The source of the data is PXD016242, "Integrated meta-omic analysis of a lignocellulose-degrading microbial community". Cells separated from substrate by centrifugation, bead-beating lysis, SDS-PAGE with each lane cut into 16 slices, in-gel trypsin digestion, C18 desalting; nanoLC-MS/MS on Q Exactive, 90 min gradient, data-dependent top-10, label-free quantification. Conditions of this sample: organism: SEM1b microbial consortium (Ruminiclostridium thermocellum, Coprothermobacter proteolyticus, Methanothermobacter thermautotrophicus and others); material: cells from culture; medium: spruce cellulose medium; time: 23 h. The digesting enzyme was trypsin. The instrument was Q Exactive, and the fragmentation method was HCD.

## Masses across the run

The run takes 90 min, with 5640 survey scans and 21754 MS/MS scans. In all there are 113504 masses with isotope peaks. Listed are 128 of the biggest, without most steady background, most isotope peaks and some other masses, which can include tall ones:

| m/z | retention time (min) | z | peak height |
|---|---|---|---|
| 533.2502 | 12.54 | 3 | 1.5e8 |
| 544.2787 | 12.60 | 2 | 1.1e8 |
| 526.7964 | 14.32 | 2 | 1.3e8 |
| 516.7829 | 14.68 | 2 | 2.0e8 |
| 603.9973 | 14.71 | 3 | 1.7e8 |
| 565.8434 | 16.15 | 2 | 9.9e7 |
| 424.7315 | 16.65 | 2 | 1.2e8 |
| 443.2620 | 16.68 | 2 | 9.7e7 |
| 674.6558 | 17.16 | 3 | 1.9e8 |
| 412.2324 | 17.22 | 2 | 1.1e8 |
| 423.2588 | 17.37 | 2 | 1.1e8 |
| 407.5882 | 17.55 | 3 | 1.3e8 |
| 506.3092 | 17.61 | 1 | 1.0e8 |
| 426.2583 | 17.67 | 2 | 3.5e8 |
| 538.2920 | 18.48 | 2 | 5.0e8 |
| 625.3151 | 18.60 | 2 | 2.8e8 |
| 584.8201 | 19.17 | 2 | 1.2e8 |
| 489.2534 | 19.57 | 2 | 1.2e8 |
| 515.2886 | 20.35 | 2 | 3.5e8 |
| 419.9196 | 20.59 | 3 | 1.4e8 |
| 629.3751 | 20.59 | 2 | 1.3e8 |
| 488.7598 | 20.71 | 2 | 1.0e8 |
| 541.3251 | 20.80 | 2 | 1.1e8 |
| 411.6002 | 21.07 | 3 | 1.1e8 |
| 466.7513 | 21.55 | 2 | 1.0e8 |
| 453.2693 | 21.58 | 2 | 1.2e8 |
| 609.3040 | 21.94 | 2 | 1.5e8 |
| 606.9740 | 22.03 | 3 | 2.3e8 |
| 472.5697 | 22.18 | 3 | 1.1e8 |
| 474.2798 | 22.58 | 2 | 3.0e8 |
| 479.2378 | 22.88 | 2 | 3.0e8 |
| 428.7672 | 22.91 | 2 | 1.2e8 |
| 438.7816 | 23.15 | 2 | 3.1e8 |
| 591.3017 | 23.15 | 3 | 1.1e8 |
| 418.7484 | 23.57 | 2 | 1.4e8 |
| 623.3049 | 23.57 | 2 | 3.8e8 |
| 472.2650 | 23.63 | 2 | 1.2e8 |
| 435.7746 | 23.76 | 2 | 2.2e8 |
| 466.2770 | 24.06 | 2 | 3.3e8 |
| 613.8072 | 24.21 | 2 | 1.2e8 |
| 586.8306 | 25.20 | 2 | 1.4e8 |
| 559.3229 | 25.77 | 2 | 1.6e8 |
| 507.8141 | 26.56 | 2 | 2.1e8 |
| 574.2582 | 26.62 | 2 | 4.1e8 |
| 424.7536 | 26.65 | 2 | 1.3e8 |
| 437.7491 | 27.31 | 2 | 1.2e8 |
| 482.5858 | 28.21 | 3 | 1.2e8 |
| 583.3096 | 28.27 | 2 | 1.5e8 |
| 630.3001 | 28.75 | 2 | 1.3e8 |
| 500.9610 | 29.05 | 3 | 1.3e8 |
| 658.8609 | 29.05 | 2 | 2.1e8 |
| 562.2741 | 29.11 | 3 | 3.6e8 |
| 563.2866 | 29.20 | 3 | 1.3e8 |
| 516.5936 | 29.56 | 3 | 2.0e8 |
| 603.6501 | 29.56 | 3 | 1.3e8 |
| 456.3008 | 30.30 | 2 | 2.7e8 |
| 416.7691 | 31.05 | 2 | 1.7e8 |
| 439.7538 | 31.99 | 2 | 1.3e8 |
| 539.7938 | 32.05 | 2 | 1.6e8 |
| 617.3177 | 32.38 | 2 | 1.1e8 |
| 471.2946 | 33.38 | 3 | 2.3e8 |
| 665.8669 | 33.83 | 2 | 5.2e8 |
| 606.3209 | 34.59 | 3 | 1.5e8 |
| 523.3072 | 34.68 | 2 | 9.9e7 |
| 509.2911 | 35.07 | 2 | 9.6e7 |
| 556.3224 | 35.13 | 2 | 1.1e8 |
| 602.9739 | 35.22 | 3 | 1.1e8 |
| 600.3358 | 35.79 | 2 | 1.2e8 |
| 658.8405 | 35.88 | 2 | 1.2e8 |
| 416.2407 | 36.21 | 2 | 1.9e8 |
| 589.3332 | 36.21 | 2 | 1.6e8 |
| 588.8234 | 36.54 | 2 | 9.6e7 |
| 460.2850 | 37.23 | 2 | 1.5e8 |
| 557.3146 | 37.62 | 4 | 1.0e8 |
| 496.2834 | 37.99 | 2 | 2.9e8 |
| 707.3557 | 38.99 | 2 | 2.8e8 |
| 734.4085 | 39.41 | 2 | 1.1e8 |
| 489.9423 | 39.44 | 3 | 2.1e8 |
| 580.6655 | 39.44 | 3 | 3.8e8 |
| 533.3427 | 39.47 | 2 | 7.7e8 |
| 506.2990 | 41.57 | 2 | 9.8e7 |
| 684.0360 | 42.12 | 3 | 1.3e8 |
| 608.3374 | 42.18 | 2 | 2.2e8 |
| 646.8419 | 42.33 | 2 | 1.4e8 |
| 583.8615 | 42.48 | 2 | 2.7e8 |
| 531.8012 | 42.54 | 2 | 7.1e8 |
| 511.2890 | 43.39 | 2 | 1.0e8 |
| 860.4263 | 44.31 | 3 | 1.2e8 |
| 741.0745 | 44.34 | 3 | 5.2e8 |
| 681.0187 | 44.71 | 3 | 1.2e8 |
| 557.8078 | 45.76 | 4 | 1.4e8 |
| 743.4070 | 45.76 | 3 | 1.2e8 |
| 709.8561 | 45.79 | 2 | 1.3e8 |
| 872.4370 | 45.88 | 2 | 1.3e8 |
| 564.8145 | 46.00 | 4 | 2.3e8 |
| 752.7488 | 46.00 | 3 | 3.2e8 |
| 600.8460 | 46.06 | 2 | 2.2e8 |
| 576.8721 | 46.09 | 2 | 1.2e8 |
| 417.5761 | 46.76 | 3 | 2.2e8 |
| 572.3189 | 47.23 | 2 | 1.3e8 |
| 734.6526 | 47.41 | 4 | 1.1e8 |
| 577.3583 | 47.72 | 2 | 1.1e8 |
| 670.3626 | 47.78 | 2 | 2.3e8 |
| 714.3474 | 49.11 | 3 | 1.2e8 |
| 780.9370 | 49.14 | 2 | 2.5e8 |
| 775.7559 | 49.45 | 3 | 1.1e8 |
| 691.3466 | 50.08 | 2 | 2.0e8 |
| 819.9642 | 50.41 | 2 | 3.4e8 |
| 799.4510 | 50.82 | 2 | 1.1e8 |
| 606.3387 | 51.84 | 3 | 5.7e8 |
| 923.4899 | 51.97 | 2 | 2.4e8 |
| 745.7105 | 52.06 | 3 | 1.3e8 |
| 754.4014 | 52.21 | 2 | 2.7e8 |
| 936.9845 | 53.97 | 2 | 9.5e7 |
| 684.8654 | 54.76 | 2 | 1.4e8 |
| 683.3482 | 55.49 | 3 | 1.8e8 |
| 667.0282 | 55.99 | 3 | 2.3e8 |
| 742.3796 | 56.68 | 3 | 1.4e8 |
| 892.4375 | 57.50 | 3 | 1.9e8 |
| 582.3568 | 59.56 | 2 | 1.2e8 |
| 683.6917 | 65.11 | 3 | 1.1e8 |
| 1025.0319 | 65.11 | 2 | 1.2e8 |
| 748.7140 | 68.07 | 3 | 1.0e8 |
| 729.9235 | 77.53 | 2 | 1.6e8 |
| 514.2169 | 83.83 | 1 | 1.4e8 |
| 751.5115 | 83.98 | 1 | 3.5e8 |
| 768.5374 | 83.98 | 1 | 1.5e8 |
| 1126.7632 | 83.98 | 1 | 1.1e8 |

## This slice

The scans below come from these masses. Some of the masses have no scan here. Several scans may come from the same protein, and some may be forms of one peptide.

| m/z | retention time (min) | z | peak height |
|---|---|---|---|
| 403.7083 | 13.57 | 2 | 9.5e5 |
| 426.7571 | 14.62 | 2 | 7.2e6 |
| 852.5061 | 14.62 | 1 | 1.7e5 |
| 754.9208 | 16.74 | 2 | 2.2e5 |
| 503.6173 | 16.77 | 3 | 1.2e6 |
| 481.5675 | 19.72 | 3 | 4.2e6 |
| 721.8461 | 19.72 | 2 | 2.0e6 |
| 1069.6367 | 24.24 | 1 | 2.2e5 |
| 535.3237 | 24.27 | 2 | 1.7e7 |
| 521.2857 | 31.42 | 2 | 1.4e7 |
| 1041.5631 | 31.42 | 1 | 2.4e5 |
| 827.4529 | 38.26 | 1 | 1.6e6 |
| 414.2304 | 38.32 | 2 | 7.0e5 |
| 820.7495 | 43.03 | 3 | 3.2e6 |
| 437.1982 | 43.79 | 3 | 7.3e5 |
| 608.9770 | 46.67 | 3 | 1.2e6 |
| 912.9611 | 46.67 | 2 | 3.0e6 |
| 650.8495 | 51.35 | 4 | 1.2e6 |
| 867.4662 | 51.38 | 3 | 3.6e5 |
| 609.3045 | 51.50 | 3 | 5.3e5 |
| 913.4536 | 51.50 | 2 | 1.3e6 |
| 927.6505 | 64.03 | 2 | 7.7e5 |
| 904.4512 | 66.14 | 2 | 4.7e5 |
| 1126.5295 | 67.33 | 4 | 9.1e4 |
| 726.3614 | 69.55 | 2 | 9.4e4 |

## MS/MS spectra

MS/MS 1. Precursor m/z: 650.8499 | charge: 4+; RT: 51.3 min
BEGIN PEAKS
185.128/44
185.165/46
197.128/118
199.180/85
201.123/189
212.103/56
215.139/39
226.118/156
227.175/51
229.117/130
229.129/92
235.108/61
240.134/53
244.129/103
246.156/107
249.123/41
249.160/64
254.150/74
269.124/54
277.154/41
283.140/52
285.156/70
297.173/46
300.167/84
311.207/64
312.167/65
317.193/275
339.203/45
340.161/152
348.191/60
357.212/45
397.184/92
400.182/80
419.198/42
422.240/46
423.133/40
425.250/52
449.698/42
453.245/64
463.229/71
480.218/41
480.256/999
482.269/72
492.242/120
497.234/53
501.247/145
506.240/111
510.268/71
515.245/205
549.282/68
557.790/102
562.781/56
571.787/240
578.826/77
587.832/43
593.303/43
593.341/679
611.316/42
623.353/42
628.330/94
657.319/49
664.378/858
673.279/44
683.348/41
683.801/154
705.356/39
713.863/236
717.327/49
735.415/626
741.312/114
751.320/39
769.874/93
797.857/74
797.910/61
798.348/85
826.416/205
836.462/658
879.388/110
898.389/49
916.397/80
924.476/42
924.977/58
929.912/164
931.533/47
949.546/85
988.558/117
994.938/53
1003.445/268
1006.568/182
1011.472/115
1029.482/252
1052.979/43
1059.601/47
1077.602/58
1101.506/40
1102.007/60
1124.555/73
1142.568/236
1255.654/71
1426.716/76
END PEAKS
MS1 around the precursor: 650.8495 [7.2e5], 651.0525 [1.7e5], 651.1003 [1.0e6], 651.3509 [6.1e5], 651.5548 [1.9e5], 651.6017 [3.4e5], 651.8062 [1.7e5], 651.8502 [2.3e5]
Marked peaks: y2 +AR 246.156, y3 +A 317.193, y4 +Y 480.256, y5 +I 593.341, y5^2+ 297.173, y6 +A 664.378, y7 +A 735.415, y8 +T 836.462, y9 +L 949.546, y10 +G 1006.568, y11 +A 1077.602, y12^2+ +P 587.832, b3 +EKV 357.212, b7 916.397, b8 +L 1029.482, b8^2+ 515.245, b9 +I 1142.568, b9^2+ 571.787, b10 +L 1255.654, b10^2+ 628.330, b13 +GGG 1426.716, b13^2+ 713.863, b15^2+ +PA 797.910, b16^2+ +G 826.416, y2-17 229.129, y3-17 300.167, y4-17 463.229, y9-18 931.533, y10-18 988.558, y11-18 1059.601, y12-18^2+ 578.826, b2-18 240.134, b3-18 339.203, b6-18 751.320, b7-18 898.389, b7-18^2+ 449.698, b8-18 1011.472, b8-18^2+ 506.240, b9-18 1124.555, b9-18^2+ 562.781, b18-18^2+ 924.476, b18-17^2+ 924.977, internal-AI 185.128, internal-LT-18 197.128, internal-LI-28 199.180, internal-GGP 212.103, internal-LT 215.139, internal-GPA 226.118, internal-LI 227.175, internal-YA 235.108, internal-TAA 244.129, internal-IY-28 249.160, internal-GGGP 269.124, internal-IY 277.154, internal-GGPA 283.140, internal-LGGG 285.156, internal-AIY 348.191, internal-C[+57.0215]DF 423.133
Possible identities: {"EKVHC[+57.0215]DFLILGGGPAGLTAAIYAAR": 0.99}

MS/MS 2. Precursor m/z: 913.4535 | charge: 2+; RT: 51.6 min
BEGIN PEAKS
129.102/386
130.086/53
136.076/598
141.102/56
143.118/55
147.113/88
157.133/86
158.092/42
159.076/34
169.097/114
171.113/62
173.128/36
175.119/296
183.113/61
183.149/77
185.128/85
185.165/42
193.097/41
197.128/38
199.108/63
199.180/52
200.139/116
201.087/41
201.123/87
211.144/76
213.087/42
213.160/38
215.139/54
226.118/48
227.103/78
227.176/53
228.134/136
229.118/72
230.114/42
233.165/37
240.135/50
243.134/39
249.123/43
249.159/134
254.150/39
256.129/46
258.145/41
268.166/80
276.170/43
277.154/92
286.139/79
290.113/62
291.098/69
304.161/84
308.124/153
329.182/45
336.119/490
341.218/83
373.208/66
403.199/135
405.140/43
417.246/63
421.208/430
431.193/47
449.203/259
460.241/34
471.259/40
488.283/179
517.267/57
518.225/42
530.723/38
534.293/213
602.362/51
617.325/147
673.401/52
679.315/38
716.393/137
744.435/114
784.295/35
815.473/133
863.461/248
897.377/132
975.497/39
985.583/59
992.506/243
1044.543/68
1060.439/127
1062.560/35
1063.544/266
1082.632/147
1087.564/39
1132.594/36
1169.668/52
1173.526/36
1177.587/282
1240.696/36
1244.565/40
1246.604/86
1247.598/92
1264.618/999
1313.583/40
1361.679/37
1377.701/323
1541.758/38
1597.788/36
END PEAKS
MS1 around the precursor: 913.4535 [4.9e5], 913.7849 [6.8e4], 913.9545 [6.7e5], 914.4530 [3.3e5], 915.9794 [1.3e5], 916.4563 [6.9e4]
Marked peaks: y1 +R 175.119, y2 +E 304.161, y3 +I 417.246, y4 +A 488.283, y5 +E 617.325, y6 +V 716.393, y7 +F 863.461, y8 +E 992.506, y9 +A 1063.544, y10 +N 1177.587, y11 +S 1264.618, y12 +I 1377.701, y14 +GY 1597.788, b2 +LN[+0.9840] 229.118, b3 +G 286.139, b4 +Y 449.203, y1-17 158.092, y4-17 471.259, y11-18 1246.604, y11-17 1247.598, b4-18 431.193, a2 201.123, a3 258.145, a4 421.208, internal-AI-28 157.133, internal-AI 185.128, internal-AE 201.087, internal-IE-28 215.139, internal-IE 243.134, internal-YI-28 249.159, internal-YI 277.154, internal-N[+0.9840]GY 336.119, Y immonium 136.076
Possible identities: {"LN[+0.9840]GYISNAEFVEAIER": 0.98}

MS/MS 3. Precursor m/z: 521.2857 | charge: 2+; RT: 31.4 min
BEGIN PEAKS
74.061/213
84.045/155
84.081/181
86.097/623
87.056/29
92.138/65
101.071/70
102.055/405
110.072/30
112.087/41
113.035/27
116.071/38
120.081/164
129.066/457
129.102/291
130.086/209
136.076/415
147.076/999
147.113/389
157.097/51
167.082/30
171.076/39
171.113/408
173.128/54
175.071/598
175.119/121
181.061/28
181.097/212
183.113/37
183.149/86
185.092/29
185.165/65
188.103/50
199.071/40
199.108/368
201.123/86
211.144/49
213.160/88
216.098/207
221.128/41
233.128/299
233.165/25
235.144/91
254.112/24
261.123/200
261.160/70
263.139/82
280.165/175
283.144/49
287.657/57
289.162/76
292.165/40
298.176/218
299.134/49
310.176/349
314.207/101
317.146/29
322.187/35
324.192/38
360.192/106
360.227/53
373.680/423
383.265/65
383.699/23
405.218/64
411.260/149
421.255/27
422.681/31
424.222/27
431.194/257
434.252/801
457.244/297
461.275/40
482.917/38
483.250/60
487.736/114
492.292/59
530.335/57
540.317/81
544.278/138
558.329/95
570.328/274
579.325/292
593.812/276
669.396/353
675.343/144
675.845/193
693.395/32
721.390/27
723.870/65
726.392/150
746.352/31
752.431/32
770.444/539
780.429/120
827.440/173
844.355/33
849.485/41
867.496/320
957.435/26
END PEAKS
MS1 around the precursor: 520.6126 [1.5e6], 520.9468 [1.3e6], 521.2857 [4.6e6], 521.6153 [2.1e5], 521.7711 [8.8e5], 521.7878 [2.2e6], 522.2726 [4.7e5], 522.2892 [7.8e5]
Marked peaks: y1 +K 147.113, y2 +Y 310.176, y3 +F 457.244, y4 +L 570.328, y5 +V 669.396, y6 +T 770.444, y7 +P 867.496, y7^2+ 434.252, b2 +SS 175.071, y1-18 129.102, y1-17 130.086, y2-18 292.165, y6-18 752.431, y7-18 849.485, b3-18 254.112, a2 147.076, internal-SP-28 157.097, internal-SP-18 167.082, internal-PT-28 171.113, internal-TV-28 173.128, internal-PT-18 181.097, internal-TV-18 183.113, internal-SP 185.092, internal-VL-28 185.165, internal-PT 199.108, internal-TV 201.123, internal-VL 213.160, internal-LF-28 233.165, internal-LF 261.160, internal-PTV-18 280.165, internal-PTV 298.176, internal-TVL 314.207, internal-VLF 360.227, internal-PTVL 411.260, internal-LFY 424.222, internal-TVLF 461.275, internal-PTVLF 558.329, internal-PTVLFY 721.390, T immonium 74.061, K-17 immonium 84.081, L/I immonium 86.097, F immonium 120.081, Y immonium 136.076
Possible identities: {"SSPTVLFYK": 0.99}

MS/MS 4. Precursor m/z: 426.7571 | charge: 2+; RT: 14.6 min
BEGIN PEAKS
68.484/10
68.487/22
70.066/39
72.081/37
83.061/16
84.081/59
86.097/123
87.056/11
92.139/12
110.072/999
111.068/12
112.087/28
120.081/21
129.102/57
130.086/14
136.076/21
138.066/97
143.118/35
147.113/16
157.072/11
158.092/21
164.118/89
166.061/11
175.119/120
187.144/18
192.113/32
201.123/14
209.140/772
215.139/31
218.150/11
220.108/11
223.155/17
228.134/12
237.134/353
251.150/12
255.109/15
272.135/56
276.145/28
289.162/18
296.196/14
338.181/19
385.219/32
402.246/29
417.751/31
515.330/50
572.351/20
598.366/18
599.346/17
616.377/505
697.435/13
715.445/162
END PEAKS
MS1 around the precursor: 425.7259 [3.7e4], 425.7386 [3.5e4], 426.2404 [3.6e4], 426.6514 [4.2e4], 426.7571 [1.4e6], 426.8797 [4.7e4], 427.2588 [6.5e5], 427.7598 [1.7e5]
Marked peaks: y1 +R 175.119, y2 +N 289.162, y3 +I 402.246, y4 +I 515.330, y5 +T 616.377, y6 +V 715.445, b2 +HV 237.134, b3 +T 338.181, y1-17 158.092, y2-17 272.135, y3-17 385.219, y5-18 598.366, y5-17 599.346, y6-18 697.435, a2 209.140, parent-18^2+ 417.751, internal-TI-28 187.144, internal-VT 201.123, internal-TI 215.139, internal-IN 228.134, V immonium 72.081, L/I immonium 86.097, N immonium 87.056, H immonium 110.072, R-17 immonium 112.087
Possible identities: {"HVTIINR": 0.99}

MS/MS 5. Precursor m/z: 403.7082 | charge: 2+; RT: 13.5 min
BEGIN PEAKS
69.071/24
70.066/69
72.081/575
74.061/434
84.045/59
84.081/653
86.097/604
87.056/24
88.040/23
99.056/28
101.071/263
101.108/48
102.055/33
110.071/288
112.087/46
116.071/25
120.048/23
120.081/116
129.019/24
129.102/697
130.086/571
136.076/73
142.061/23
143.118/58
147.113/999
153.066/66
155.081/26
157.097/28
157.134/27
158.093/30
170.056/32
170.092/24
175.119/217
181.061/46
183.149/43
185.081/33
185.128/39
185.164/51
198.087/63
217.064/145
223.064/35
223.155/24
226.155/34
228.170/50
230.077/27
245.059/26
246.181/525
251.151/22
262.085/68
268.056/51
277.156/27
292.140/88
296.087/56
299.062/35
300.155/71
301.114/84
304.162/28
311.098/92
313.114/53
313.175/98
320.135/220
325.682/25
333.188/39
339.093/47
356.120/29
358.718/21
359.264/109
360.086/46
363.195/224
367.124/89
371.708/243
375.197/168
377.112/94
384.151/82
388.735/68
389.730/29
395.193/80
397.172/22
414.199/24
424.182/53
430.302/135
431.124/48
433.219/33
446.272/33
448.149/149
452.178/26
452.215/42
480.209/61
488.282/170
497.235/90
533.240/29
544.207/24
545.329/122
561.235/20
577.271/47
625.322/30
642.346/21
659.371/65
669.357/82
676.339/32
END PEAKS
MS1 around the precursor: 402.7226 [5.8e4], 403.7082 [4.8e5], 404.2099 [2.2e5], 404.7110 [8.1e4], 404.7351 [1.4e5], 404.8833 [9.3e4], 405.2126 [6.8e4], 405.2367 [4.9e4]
Marked peaks: y1 +K 147.113, y2 +V 246.181, y3 +I 359.264, y4 +A 430.302, y5 +D 545.329, y6 +N 659.371, b2 +M[+15.9949]N 262.085, b3 +D 377.112, b4 +A 448.149, b5 +I 561.235, y1-18 129.102, y1-17 130.086, y2-18 228.170, y6-17 642.346, b2-64 198.087, b2-17 245.059, b3-64 313.114, b3-17 360.086, b4-64 384.151, b4-17 431.124, b5-64 497.235, b5-17 544.207, a1 120.048, a5 533.240, parent-64^2+ 371.708, parent-17^2+ 395.193, internal-DAI 300.155, internal-NDA 301.114, internal-NDAI 414.199, V immonium 72.081, K-17 immonium 84.081, L/I immonium 86.097, N immonium 87.056, D immonium 88.040, K immonium 101.108
Possible identities: {"M[+15.9949]NDAIVK": 0.99}

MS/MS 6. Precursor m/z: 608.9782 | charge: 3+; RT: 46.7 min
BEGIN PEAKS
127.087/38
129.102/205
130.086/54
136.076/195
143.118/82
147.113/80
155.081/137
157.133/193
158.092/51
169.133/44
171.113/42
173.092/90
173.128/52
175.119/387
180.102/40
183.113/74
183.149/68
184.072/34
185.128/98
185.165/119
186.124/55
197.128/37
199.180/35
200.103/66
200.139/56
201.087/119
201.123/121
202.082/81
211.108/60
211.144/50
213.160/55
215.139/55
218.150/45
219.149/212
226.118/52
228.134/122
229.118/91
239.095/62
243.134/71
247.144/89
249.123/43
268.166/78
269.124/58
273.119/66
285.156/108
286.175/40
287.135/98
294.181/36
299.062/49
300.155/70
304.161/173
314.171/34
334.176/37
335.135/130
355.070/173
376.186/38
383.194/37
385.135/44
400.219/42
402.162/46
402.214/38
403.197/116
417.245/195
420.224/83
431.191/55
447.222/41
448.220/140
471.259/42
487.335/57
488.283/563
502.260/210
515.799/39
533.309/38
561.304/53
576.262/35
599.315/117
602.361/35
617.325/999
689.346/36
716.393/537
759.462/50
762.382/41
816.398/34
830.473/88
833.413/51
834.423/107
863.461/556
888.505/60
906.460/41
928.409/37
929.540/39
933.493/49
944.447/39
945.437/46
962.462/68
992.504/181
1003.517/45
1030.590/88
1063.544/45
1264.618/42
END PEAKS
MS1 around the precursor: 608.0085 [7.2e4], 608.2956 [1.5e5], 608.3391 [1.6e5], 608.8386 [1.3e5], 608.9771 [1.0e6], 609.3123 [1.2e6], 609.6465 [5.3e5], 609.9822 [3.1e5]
Against scan 2, the neutral mass is about 0.98 Da lighter. Recurring here: scan 2's y3, y4, y5, y6, y7, y8, y9 and y11. Shifted by that mass: that scan's b2 to 228.134, b3 to 285.156, b4 to 448.220.
Marked peaks: y1 +R 175.119, y2 +E 304.161, y3 +I 417.245, y4 +A 488.283, y5 +E 617.325, y6 +V 716.393, y7 +F 863.461, y8 +E 992.504, y9 +A 1063.544, y11 +SN 1264.618, b2 +LN 228.134, b3 +G 285.156, b4 +Y 448.220, b5 +I 561.304, b7 +SN 762.382, b8 +A 833.413, b9 +E 962.462, y1-17 158.092, y2-17 287.135, y3-17 400.219, y4-17 471.259, y5-18 599.315, b2-17 211.108, b4-17 431.191, b9-18 944.447, b9-17 945.437, a2 200.139, a4 420.224, a5 533.309, internal-AI-28 157.133, internal-AE-28 173.092, internal-IS-28 173.128, internal-IS-18 183.113, internal-SN-18 184.072, internal-AI 185.128, internal-AE 201.087, internal-IS 201.123, internal-SN 202.082, internal-IE-28 215.139, internal-FV-28 219.149, internal-VE 229.118, internal-IE 243.134, internal-FV 247.144, internal-SNA 273.119, internal-VEA 300.155, internal-EAI 314.171, internal-GYI 334.176, internal-NGY 335.135, internal-EFV 376.186, internal-SNAE 402.162, internal-AEFV 447.222, Y immonium 136.076
Possible identities: {"LNGYISNAEFVEAIER": 0.99}

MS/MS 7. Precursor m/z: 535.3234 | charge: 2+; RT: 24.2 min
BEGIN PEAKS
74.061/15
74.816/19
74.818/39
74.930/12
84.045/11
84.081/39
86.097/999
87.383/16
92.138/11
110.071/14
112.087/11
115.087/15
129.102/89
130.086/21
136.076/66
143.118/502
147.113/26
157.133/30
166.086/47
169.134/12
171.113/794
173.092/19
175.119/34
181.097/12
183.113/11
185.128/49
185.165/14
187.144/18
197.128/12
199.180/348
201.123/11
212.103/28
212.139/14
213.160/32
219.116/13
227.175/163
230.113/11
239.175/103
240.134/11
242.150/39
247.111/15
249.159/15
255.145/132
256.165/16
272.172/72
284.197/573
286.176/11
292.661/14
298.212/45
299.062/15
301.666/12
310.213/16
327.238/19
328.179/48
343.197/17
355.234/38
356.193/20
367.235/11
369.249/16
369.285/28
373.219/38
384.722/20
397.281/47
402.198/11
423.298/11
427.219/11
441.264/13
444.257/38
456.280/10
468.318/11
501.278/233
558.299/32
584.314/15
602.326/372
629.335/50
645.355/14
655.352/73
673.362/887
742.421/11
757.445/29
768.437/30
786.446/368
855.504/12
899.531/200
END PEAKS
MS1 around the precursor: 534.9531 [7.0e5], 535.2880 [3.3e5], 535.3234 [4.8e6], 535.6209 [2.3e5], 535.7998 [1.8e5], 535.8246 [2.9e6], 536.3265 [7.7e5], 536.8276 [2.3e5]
Marked peaks: y1 +R 175.119, y2 +P 272.172, y3 +T 373.219, y4 +A 444.257, y5 +G 501.278, y6 +T 602.326, y6^2+ 301.666, y7 +A 673.362, y8 +I 786.446, y9 +L 899.531, b2 +AV 171.113, b3 +L 284.197, b4 +I 397.281, b5 +A 468.318, y2-17 255.145, y3-17 356.193, y6-18 584.314, y6-18^2+ 292.661, y7-18 655.352, y7-18^2+ 328.179, y8-18 768.437, y8-18^2+ 384.722, y9-18^2+ 441.264, a2 143.118, a4 369.285, internal-IA-28 157.133, internal-AT 173.092, internal-IA 185.128, internal-VL-28 185.165, internal-LI-28 199.180, internal-ATG-18 212.103, internal-VL 213.160, internal-LI 227.175, internal-ATG 230.113, internal-IAT 286.176, internal-LIA 298.212, internal-IATG 343.197, T immonium 74.061, L/I immonium 86.097, R-17 immonium 112.087
Possible identities: {"AVLIATGATPR": 0.99}

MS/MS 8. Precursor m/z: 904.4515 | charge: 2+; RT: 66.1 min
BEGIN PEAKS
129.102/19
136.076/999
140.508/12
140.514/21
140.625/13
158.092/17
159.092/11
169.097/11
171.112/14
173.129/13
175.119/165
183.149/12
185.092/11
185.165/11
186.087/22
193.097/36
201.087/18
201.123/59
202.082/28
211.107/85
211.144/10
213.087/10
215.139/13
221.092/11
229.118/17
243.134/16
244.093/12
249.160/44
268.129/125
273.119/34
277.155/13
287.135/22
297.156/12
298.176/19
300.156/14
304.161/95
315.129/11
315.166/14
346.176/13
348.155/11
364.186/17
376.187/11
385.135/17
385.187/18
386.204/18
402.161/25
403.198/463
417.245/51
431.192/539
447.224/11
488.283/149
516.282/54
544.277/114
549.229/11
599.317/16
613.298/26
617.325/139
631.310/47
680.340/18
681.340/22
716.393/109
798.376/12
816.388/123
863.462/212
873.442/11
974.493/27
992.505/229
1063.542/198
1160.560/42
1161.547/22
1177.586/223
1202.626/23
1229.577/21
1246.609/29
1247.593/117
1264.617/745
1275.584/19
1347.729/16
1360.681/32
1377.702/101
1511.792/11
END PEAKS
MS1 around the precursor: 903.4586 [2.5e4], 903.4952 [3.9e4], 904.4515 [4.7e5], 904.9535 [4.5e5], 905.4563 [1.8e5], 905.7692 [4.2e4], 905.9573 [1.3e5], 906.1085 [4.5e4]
Relative to scan 6, the neutral mass is about 17.02 Da lighter. Shared peaks include that scan's y3, y4, y5, y6, y7, y8, y9 and y11. Shifted by that mass: that scan's b2 to 211.107, b3 to 268.129, b4 to 431.192, b5 to 544.277, b8 to 816.388.
Marked peaks: y1 +R 175.119, y2 +E 304.161, y3 +I 417.245, y4 +A 488.283, y5 +E 617.325, y6 +V 716.393, y7 +F 863.462, y8 +E 992.505, y9 +A 1063.542, y10 +N 1177.586, y11 +S 1264.617, y12 +I 1377.702, b2 +LN[-17.0265] 211.107, b3 +G 268.129, b4 +Y 431.192, b5 +I 544.277, b6 +S 631.310, b8 +NA 816.388, y1-17 158.092, y2-17 287.135, y5-18 599.317, y8-18 974.493, y10-17 1160.560, y11-18 1246.609, y11-17 1247.593, y12-17 1360.681, b2-18 193.097, b6-18 613.298, b8-18 798.376, a4 403.198, a5 516.282, internal-IS-28 173.129, internal-NA 186.087, internal-AE 201.087, internal-IS 201.123, internal-SN 202.082, internal-IE-28 215.139, internal-GY 221.092, internal-VE 229.118, internal-IE 243.134, internal-YI-28 249.160, internal-SNA 273.119, internal-YI 277.155, internal-ISN-18 297.156, internal-VEA 300.156, internal-NAE 315.129, internal-ISN 315.166, internal-YIS-18 346.176, internal-AEF 348.155, internal-YIS 364.186, internal-EFV 376.187, internal-ISNA 386.204, internal-SNAE 402.161, internal-AEFV 447.224, Y immonium 136.076
Possible identities: {"LN[-17.0265]GYISNAEFVEAIER": 0.75}

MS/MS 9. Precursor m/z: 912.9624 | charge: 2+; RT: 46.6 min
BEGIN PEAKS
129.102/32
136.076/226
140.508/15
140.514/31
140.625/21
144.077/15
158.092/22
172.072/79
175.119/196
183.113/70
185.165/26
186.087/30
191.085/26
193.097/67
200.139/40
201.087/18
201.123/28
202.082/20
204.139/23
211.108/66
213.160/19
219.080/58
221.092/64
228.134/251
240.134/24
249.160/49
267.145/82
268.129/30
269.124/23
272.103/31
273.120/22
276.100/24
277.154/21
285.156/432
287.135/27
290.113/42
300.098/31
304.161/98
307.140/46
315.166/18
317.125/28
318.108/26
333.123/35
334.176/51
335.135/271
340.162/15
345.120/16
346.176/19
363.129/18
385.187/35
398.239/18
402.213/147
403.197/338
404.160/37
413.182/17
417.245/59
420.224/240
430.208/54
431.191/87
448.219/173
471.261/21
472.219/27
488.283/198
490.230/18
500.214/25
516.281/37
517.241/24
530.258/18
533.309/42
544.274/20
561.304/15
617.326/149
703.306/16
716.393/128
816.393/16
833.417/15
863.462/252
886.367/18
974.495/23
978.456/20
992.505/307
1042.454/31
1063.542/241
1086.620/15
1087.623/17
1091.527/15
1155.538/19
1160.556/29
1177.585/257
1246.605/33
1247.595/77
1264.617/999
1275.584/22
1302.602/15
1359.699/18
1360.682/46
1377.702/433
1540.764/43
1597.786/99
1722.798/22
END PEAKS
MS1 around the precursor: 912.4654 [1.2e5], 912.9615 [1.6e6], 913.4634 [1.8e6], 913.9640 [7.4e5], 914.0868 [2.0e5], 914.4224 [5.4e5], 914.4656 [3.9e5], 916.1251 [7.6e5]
Same neutral mass as scan 6, at another charge and at about the same time. Recurring here: that scan's y3, y4, y5, y6, y7, y8, y9 and y11.
Marked peaks: y1 +R 175.119, y2 +E 304.161, y3 +I 417.245, y4 +A 488.283, y5 +E 617.326, y6 +V 716.393, y7 +F 863.462, y8 +E 992.505, y9 +A 1063.542, y10 +N 1177.585, y11 +S 1264.617, y12 +I 1377.702, y13 +Y 1540.764, y14 +G 1597.786, b2 +LN 228.134, b3 +G 285.156, b4 +Y 448.219, b5 +I 561.304, b8 +SNA 833.417, y1-17 158.092, y2-17 287.135, y4-17 471.261, y8-18 974.495, y10-17 1160.556, y11-18 1246.605, y11-17 1247.595, y12-18 1359.699, y12-17 1360.682, b2-17 211.108, b3-18 267.145, b3-17 268.129, b4-18 430.208, b4-17 431.191, b5-17 544.274, b8-17 816.393, a2 200.139, a4 420.224, a5 533.309, internal-NG-28 144.077, internal-NG 172.072, internal-IS-18 183.113, internal-NA 186.087, internal-GY-28 193.097, internal-AE 201.087, internal-IS 201.123, internal-SN 202.082, internal-GY 221.092, internal-YI-28 249.160, internal-SNA 273.120, internal-YI 277.154, internal-ISN 315.166, internal-GYI 334.176, internal-NGY 335.135, Y immonium 136.076
Possible identities: {"LNGYISNAEFVEAIER": 0.98}

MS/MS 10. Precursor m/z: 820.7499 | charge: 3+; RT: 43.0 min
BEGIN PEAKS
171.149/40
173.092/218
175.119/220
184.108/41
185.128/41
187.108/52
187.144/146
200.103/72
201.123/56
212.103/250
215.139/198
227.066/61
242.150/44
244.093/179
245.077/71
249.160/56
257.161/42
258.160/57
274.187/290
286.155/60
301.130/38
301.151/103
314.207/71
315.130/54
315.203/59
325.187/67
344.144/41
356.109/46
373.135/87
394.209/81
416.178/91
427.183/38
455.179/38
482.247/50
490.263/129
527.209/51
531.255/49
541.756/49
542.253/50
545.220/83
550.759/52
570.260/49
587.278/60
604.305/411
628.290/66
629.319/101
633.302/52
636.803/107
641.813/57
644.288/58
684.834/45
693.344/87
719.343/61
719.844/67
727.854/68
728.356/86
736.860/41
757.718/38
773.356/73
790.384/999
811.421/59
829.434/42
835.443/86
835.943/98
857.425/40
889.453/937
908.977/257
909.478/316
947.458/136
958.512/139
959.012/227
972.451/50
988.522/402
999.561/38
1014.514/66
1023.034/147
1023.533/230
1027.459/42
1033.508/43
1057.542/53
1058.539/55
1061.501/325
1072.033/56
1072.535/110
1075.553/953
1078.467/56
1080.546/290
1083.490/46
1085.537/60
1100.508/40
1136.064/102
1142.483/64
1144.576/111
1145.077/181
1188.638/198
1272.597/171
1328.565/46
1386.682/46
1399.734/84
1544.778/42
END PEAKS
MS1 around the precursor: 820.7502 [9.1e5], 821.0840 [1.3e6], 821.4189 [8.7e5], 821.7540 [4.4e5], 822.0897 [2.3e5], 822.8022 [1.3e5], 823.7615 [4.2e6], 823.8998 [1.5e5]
Marked peaks: y1 +R 175.119, y2 +V 274.187, y4 +SE 490.263, y5 +N 604.305, y6 +W 790.384, y7 +V 889.453, y8 +V 988.522, y9 +S 1075.553, y10 +I 1188.638, y12 +PN 1399.734, y14^2+ +RN 835.443, y15^2+ +F 908.977, y16^2+ +V 958.512, y17^2+ +E 1023.034, y18^2+ +D 1080.546, y19^2+ +Q 1144.576, b2 +TA 173.092, b3 +Q 301.151, b4 +D 416.178, b5 +E 545.220, b6 +V 644.288, b8 +FR 947.458, b9 +N 1061.501, b9^2+ 531.255, b11 +PN 1272.597, b11^2+ 636.803, b12^2+ +I 693.344, b13^2+ +S 736.860, y2-17 257.161, y5-17 587.278, y9-18 1057.542, y17-17^2+ 1014.514, y18-17^2+ 1072.033, y19-17^2+ 1136.064, b5-18 527.209, b11-17^2+ 628.290, b12-17^2+ 684.834, b13-18^2+ 727.854, a9 1033.508, internal-NP-28 184.108, internal-SV 187.108, internal-AQ 200.103, internal-IS 201.123, internal-NP 212.103, internal-DE-18 227.066, internal-QD 244.093, internal-DE 245.077, internal-VW-28 258.160, internal-VW 286.155, internal-WN 301.130, internal-AQD 315.130, internal-PNI 325.187, internal-DEV 344.144, internal-QDE 373.135, internal-RNPN 482.247, b13-18^2+ iso1 728.356, y14^2+ iso1 835.943, y15^2+ iso1 909.478, y16^2+ iso1 959.012, y17^2+ iso1 1023.533, y9-18 iso1 1058.539, y18-17^2+ iso1 1072.535, y19^2+ iso1 1145.077
Possible identities: {"TAQDEVFRNPNISVVWNSEVR": 0.99}

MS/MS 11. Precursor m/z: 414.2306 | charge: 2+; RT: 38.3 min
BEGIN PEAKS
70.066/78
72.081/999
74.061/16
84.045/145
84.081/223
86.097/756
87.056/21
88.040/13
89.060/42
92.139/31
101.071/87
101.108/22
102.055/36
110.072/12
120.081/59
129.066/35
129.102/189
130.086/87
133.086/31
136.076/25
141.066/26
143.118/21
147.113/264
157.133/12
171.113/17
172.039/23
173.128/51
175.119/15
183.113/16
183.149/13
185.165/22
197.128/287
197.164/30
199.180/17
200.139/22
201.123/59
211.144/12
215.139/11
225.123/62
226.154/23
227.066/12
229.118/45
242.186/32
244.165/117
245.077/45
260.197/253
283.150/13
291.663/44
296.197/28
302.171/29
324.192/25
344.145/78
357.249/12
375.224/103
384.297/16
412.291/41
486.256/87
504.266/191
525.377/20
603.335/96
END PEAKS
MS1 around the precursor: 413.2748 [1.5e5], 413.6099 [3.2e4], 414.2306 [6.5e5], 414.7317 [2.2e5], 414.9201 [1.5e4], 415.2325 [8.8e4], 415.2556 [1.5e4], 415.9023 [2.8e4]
Marked peaks: y1 +K 147.113, y2 +L 260.197, y3 +D 375.224, y4 +E 504.266, y5 +V 603.335, y5^2+ 302.171, b2 +[-17.0265]-QL 225.123, b3 +V 324.192, y1-18 129.102, y1-17 130.086, y2-18 242.186, y4-18 486.256, a1 84.045, a2 197.128, a3 296.197, internal-VE-28 201.123, internal-ED-18 227.066, internal-VE 229.118, internal-ED 245.077, internal-VED 344.145, V immonium 72.081, K-17 immonium 84.081, L/I immonium 86.097, D immonium 88.040, Q immonium 101.071, K immonium 101.108, E immonium 102.055
Possible identities: {"[-17.0265]-QLVEDLK": 0.98}

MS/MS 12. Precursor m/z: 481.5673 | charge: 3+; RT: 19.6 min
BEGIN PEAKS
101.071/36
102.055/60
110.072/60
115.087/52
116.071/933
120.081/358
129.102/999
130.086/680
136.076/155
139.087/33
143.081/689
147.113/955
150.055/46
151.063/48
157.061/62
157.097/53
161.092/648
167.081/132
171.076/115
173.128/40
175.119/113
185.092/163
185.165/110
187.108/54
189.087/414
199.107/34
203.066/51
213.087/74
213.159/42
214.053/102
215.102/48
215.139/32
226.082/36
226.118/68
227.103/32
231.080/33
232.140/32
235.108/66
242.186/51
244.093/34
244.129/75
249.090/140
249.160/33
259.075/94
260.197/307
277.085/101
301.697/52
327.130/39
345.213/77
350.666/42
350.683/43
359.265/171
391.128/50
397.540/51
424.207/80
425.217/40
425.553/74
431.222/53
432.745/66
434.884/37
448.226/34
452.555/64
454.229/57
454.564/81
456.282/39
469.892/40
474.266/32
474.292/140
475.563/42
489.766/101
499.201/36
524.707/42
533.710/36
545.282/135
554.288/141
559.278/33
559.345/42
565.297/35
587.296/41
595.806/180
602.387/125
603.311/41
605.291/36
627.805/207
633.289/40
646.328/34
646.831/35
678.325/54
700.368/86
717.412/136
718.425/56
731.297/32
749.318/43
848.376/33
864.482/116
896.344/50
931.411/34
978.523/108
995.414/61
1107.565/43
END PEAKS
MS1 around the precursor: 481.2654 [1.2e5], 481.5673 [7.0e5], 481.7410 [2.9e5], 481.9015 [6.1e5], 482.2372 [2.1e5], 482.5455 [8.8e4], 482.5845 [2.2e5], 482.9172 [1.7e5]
Marked peaks: y1 +K 147.113, y2 +L 260.197, y3 +V 359.265, y4 +D 474.292, y5 +K 602.387, y5^2+ 301.697, y6 +D 717.412, y7 +F 864.482, y7^2+ 432.745, y8 +N 978.523, y8^2+ 489.766, y9 +E 1107.565, y9^2+ 554.288, y10^2+ +M[+15.9949] 627.805, y11^2+ +T 678.325, y11^3+ 452.555, b2 +ST 189.087, y1-18 129.102, y1-17 130.086, y2-18 242.186, y4-18 456.282, y9-18^2+ 545.282, y10-64^2+ 595.806, y11-64^2+ 646.328, b2-18 171.076, b9-18^2+ 533.710, a2 161.092, parent-18^3+ 475.563, internal-VL-28 185.165, internal-DV-28 187.108, internal-VL 213.159, internal-DV 215.102, internal-EN-18 226.082, internal-TM[+15.9949]-18 231.080, internal-EN 244.093, internal-DK 244.129, internal-TM[+15.9949] 249.090, internal-M[+15.9949]E-18 259.075, internal-M[+15.9949]E 277.085, internal-M[+15.9949]EN 391.128, E immonium 102.055, F immonium 120.081, y11-64^2+ iso1 646.831
Possible identities: {"STM[+15.9949]ENFDKDVLK": 0.99}

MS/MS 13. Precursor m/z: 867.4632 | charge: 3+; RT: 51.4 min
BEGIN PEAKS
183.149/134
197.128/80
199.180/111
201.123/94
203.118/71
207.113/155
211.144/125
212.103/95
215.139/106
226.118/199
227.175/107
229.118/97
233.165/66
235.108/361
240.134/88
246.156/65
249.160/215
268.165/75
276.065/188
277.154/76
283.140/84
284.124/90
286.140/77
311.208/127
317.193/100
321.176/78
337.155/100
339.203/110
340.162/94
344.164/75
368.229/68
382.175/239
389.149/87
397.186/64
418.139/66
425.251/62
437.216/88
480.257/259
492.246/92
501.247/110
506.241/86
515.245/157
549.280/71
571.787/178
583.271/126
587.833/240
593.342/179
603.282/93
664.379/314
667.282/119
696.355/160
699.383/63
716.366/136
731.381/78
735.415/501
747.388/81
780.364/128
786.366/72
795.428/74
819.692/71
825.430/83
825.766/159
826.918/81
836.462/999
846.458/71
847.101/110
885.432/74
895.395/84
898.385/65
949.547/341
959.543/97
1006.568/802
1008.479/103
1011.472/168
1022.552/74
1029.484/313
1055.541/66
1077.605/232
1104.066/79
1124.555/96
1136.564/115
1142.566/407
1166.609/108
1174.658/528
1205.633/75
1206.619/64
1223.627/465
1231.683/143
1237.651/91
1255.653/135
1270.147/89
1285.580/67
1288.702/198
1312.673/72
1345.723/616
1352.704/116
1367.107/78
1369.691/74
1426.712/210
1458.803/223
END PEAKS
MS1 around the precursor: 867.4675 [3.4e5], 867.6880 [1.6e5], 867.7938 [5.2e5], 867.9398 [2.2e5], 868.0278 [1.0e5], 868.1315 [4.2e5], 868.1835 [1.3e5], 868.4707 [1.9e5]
The same neutral mass as scan 1, at another charge and at about the same time. The peaks in common include scan 1's y5, y6, y7, y8, y9, y10, y11 and y12^2+.
Marked peaks: y2 +AR 246.156, y3 +A 317.193, y4 +Y 480.257, y5 +I 593.342, y6 +A 664.379, y7 +A 735.415, y8 +T 836.462, y9 +L 949.547, y10 +G 1006.568, y11 +A 1077.605, y12 +P 1174.658, y12^2+ 587.833, y13 +G 1231.683, y14 +G 1288.702, y15 +G 1345.723, y16 +L 1458.803, b8 1029.484, b8^2+ 515.245, b9 +I 1142.566, b9^2+ 571.787, b10 +L 1255.653, b11 +G 1312.673, b12 +G 1369.691, b13 +G 1426.712, b2-18 240.134, b3-18 339.203, b7-18 898.385, b8-18 1011.472, b8-18^2+ 506.241, b9-18 1124.555, b10-18 1237.651, internal-LT-18 197.128, internal-LI-28 199.180, internal-YA-28 207.113, internal-GGP 212.103, internal-LT 215.139, internal-GPA 226.118, internal-LI 227.175, internal-YA 235.108, internal-IY-28 249.160, internal-C[+57.0215]D 276.065, internal-IY 277.154, internal-GGPA 283.140
Possible identities: {"EKVHC[+57.0215]DFLILGGGPAGLTAAIYAAR": 0.99}

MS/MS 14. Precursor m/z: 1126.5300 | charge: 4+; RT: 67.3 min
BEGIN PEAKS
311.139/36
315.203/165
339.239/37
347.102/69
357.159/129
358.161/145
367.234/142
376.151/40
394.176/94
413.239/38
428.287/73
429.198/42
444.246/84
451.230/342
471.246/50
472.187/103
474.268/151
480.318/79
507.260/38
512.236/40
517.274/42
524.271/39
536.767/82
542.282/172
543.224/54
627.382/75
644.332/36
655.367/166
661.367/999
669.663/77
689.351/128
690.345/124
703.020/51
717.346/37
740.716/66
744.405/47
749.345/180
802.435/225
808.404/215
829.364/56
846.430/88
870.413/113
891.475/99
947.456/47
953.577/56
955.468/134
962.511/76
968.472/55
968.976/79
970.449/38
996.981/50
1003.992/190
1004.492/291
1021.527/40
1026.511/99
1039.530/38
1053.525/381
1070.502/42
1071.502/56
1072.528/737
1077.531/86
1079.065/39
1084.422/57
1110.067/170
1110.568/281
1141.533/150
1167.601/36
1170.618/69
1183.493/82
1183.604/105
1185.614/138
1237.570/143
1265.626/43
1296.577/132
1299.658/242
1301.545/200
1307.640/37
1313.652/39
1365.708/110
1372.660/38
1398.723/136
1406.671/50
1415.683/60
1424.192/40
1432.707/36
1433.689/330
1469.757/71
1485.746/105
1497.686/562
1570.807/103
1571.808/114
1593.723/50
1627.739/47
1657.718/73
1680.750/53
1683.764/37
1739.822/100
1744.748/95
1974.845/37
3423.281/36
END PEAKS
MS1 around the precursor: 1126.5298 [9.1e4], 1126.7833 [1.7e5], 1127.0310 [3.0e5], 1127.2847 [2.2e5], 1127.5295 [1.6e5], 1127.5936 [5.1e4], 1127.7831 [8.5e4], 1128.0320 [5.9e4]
Marked peaks: y3 +FER 451.230, y5 +PI 661.367, y6 +M[+15.9949] 808.404, y7 +F 955.468, y8 +A 1026.511, y9 +D 1141.533, y12 +PVC[+57.0215] 1497.686, y12^2+ 749.345, y13 +C[+57.0215] 1657.718, y13^2+ 829.364, y14 +S 1744.748, y16 +TE 1974.845, b9 1084.422, b10 +V 1183.493, b11 +L 1296.577, b15 1739.822, b15^2+ 870.413, b17^2+ +PV 968.472, b18^2+ +A 1003.992, b18^3+ 669.663, b19^2+ +V 1053.525, b20^2+ +L 1110.067, b21^2+ +F 1183.604, y6-64 744.405, y7-64 891.475, y8-64 962.511, y9-64 1077.531, y10-64 1237.570, y12-64 1433.689, y12-64^2+ 717.346, y13-64 1593.723, y14-64 1680.750, b12-18 1406.671, internal-C[+57.0215]DA 347.102, internal-C[+57.0215]PV 357.159, internal-PVAV 367.234, internal-VLKS 428.287, internal-LKSD 444.246, internal-PVC[+57.0215]D 472.187, internal-PVAVL 480.318, internal-PVC[+57.0215]DA 543.224, internal-PVAVLF 627.382, b17^2+ iso1 968.976, b18^2+ iso1 1004.492, b20^2+ iso1 1110.568
Possible identities: {"STM[+15.9949]ENFDKDVLKSDIPVAVLFYTESC[+57.0215]PVC[+57.0215]DAFM[+15.9949]PIFER": 0.99}

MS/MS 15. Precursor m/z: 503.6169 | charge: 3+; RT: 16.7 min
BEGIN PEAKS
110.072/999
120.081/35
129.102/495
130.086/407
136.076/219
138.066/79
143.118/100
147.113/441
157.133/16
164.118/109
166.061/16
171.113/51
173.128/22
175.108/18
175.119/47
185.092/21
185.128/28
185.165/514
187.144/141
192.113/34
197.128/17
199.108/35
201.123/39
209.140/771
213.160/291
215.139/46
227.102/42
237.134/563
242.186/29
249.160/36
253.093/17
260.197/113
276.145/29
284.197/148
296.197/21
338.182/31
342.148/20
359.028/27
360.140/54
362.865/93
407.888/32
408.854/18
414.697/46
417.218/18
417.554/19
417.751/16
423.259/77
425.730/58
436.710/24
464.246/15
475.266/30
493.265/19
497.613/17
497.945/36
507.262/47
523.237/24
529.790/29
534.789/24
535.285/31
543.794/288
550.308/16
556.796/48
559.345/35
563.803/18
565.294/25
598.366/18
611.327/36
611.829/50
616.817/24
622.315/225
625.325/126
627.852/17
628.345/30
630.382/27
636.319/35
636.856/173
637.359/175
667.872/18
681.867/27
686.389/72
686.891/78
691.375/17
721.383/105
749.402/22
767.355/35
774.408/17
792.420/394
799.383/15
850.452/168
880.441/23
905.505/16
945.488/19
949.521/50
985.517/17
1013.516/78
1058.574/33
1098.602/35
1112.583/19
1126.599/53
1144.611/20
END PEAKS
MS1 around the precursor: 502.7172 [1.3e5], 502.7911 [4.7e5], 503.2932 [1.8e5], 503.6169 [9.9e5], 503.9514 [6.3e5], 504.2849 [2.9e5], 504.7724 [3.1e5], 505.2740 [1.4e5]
Against scan 4, this peptide measures about 656.33 Da heavier. Shared peaks include scan 4's b2 and b3. Moved by the same mass: that scan's y2 to 945.488 (y7 here), y3 to 1058.574 (y8 here).
Marked peaks: y1 +K 147.113, y2 +L 260.197, y3 +Y 423.259, y7 945.488, y8 +I 1058.574, y8^2+ 529.790, y10^2+ +TI 636.856, y11^2+ +V 686.389, b2 +HV 237.134, b3 +T 338.182, b7^2+ 417.751, b9^2+ +HD 543.794, b10^2+ +Y 625.325, b11^2+ +L 681.867, y1-18 129.102, y1-17 130.086, y2-18 242.186, y7-18^2+ 464.246, y10-18^2+ 627.852, y10-17^2+ 628.345, b9-18^2+ 534.789, b9-17^2+ 535.285, b10-17^2+ 616.817, a2 209.140, parent-18^3+ 497.613, parent-17^3+ 497.945, internal-VT-28 173.128, internal-TI-28 187.144, internal-TI-18 197.128, internal-VT 201.123, internal-TI 215.139, internal-HD 253.093, internal-NRHD 523.237, H immonium 110.072, Y immonium 136.076, y10^2+ iso1 637.359, y11^2+ iso1 686.891
Possible identities: {"HVTIINRHDYLK": 0.99}

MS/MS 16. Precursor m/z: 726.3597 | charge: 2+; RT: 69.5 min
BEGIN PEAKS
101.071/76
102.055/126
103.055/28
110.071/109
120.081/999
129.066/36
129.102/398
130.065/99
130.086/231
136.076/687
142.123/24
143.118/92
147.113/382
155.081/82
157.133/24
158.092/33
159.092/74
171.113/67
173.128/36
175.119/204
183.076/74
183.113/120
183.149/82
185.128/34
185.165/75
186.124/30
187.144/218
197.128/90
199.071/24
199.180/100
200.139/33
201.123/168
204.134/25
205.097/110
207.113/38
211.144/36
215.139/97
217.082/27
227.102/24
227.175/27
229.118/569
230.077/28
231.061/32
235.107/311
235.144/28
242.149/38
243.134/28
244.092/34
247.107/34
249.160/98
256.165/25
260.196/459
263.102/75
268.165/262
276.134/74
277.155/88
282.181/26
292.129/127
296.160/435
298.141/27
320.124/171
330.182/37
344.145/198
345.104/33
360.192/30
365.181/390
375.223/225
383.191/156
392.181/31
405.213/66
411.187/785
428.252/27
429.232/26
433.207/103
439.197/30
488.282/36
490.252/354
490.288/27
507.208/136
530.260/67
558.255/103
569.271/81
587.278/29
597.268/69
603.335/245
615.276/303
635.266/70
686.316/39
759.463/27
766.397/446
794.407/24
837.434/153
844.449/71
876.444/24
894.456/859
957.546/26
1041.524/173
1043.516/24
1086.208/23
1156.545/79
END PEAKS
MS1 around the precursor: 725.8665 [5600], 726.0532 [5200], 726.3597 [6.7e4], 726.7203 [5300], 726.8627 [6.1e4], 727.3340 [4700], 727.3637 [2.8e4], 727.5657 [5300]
Marked peaks: y1 +K 147.113, y2 +L 260.196, y3 +D 375.223, y4 +D 490.252, y5 +I 603.335, y6 +Y 766.397, y7 +A 837.434, y8 +G 894.456, y9 +F 1041.524, y10 +D 1156.545, b2 +[-17.0265]-QA 183.076, b3 +L 296.160, b4 +D 411.187, b5 +F 558.255, b6 +G 615.276, b7 +A 686.316, y1-18 129.102, y1-17 130.086, y8-18 876.444, b6-18 597.268, a2 155.081, a3 268.165, a4 383.191, a5 530.260, a6 587.278, internal-GA 129.066, internal-AL-28 157.133, internal-AL 185.128, internal-LD-28 201.123, internal-FG 205.097, internal-AY-28 207.113, internal-LD 229.118, internal-DD 231.061, internal-AY 235.107, internal-YI-28 249.160, internal-DF 263.102, internal-FGA 276.134, internal-YI 277.155, internal-GAY 292.129, internal-DFG 320.124, internal-IDD 344.145, internal-YID 392.181, internal-GAYI 405.213, internal-LDFG 433.207, internal-FGAY 439.197, internal-YIDD 507.208, Q immonium 101.071, F immonium 120.081, Y immonium 136.076
Possible identities: {"[-17.0265]-QALDFGAYIDDLK": 0.99}

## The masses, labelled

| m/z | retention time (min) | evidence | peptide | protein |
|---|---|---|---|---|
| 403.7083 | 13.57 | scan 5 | M[+15.9949]NDAIVK | Thioredoxin reductase (A3DGT5) |
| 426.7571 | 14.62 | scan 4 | HVTIINR | Thioredoxin reductase (A3DGT5) |
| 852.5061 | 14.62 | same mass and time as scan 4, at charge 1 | HVTIINR | Thioredoxin reductase (A3DGT5) |
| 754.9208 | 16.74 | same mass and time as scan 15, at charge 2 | HVTIINRHDYLK | Thioredoxin reductase (A3DGT5) |
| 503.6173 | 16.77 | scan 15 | HVTIINRHDYLK | Thioredoxin reductase (A3DGT5) |
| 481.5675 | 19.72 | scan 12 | STM[+15.9949]ENFDKDVLK | Thioredoxin reductase (A3DGT5) |
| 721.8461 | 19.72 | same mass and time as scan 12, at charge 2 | STM[+15.9949]ENFDKDVLK | Thioredoxin reductase (A3DGT5) |
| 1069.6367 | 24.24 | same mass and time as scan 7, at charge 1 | AVLIATGATPR | Thioredoxin reductase (A3DGT5) |
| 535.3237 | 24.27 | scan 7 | AVLIATGATPR | Thioredoxin reductase (A3DGT5) |
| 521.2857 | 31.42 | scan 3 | SSPTVLFYK | Thioredoxin reductase (A3DGT5) |
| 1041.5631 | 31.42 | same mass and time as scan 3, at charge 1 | SSPTVLFYK | Thioredoxin reductase (A3DGT5) |
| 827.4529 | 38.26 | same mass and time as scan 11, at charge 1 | [-17.0265]-QLVEDLK | Thioredoxin reductase (A3DGT5) |
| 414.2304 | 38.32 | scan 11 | [-17.0265]-QLVEDLK | Thioredoxin reductase (A3DGT5) |
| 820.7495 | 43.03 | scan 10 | TAQDEVFRNPNISVVWNSEVR | Thioredoxin reductase (A3DGT5) |
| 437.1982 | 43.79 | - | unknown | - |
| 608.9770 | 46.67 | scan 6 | LNGYISNAEFVEAIER | Thioredoxin reductase (A3DGT5) |
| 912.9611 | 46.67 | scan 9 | LNGYISNAEFVEAIER | Thioredoxin reductase (A3DGT5) |
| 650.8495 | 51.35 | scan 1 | EKVHC[+57.0215]DFLILGGGPAGLTAAIYAAR | Thioredoxin reductase (A3DGT5) |
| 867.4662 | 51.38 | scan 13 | EKVHC[+57.0215]DFLILGGGPAGLTAAIYAAR | Thioredoxin reductase (A3DGT5) |
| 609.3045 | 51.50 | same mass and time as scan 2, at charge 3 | LN[+0.9840]GYISNAEFVEAIER | Thioredoxin reductase (A3DGT5) |
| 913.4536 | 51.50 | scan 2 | LN[+0.9840]GYISNAEFVEAIER | Thioredoxin reductase (A3DGT5) |
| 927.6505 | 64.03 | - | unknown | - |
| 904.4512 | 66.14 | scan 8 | LN[-17.0265]GYISNAEFVEAIER (uncertain) | Thioredoxin reductase (A3DGT5), if the peptide is right |
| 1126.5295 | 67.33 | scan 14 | STM[+15.9949]ENFDKDVLKSDIPVAVLFYTESC[+57.0215]PVC[+57.0215]DAFM[+15.9949]PIFER | Thioredoxin reductase (A3DGT5) |
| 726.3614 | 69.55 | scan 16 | [-17.0265]-QALDFGAYIDDLK | Thioredoxin reductase (A3DGT5) |

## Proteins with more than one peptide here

- Scans 1, 2, 3, 4, 5, 6, 7, 9, 10, 11, 12, 13, 14, 15 and 16: 12 peptides of Thioredoxin reductase (Cthe_1946, A3DGT5, Acetivibrio thermocellus). These scans cover residues 1-45, 66-72, 75-83, 92-107, 119-143, 188-200, 225-235, 288-299 and 303-323 of its 427 residues. Scan 8 may belong here too.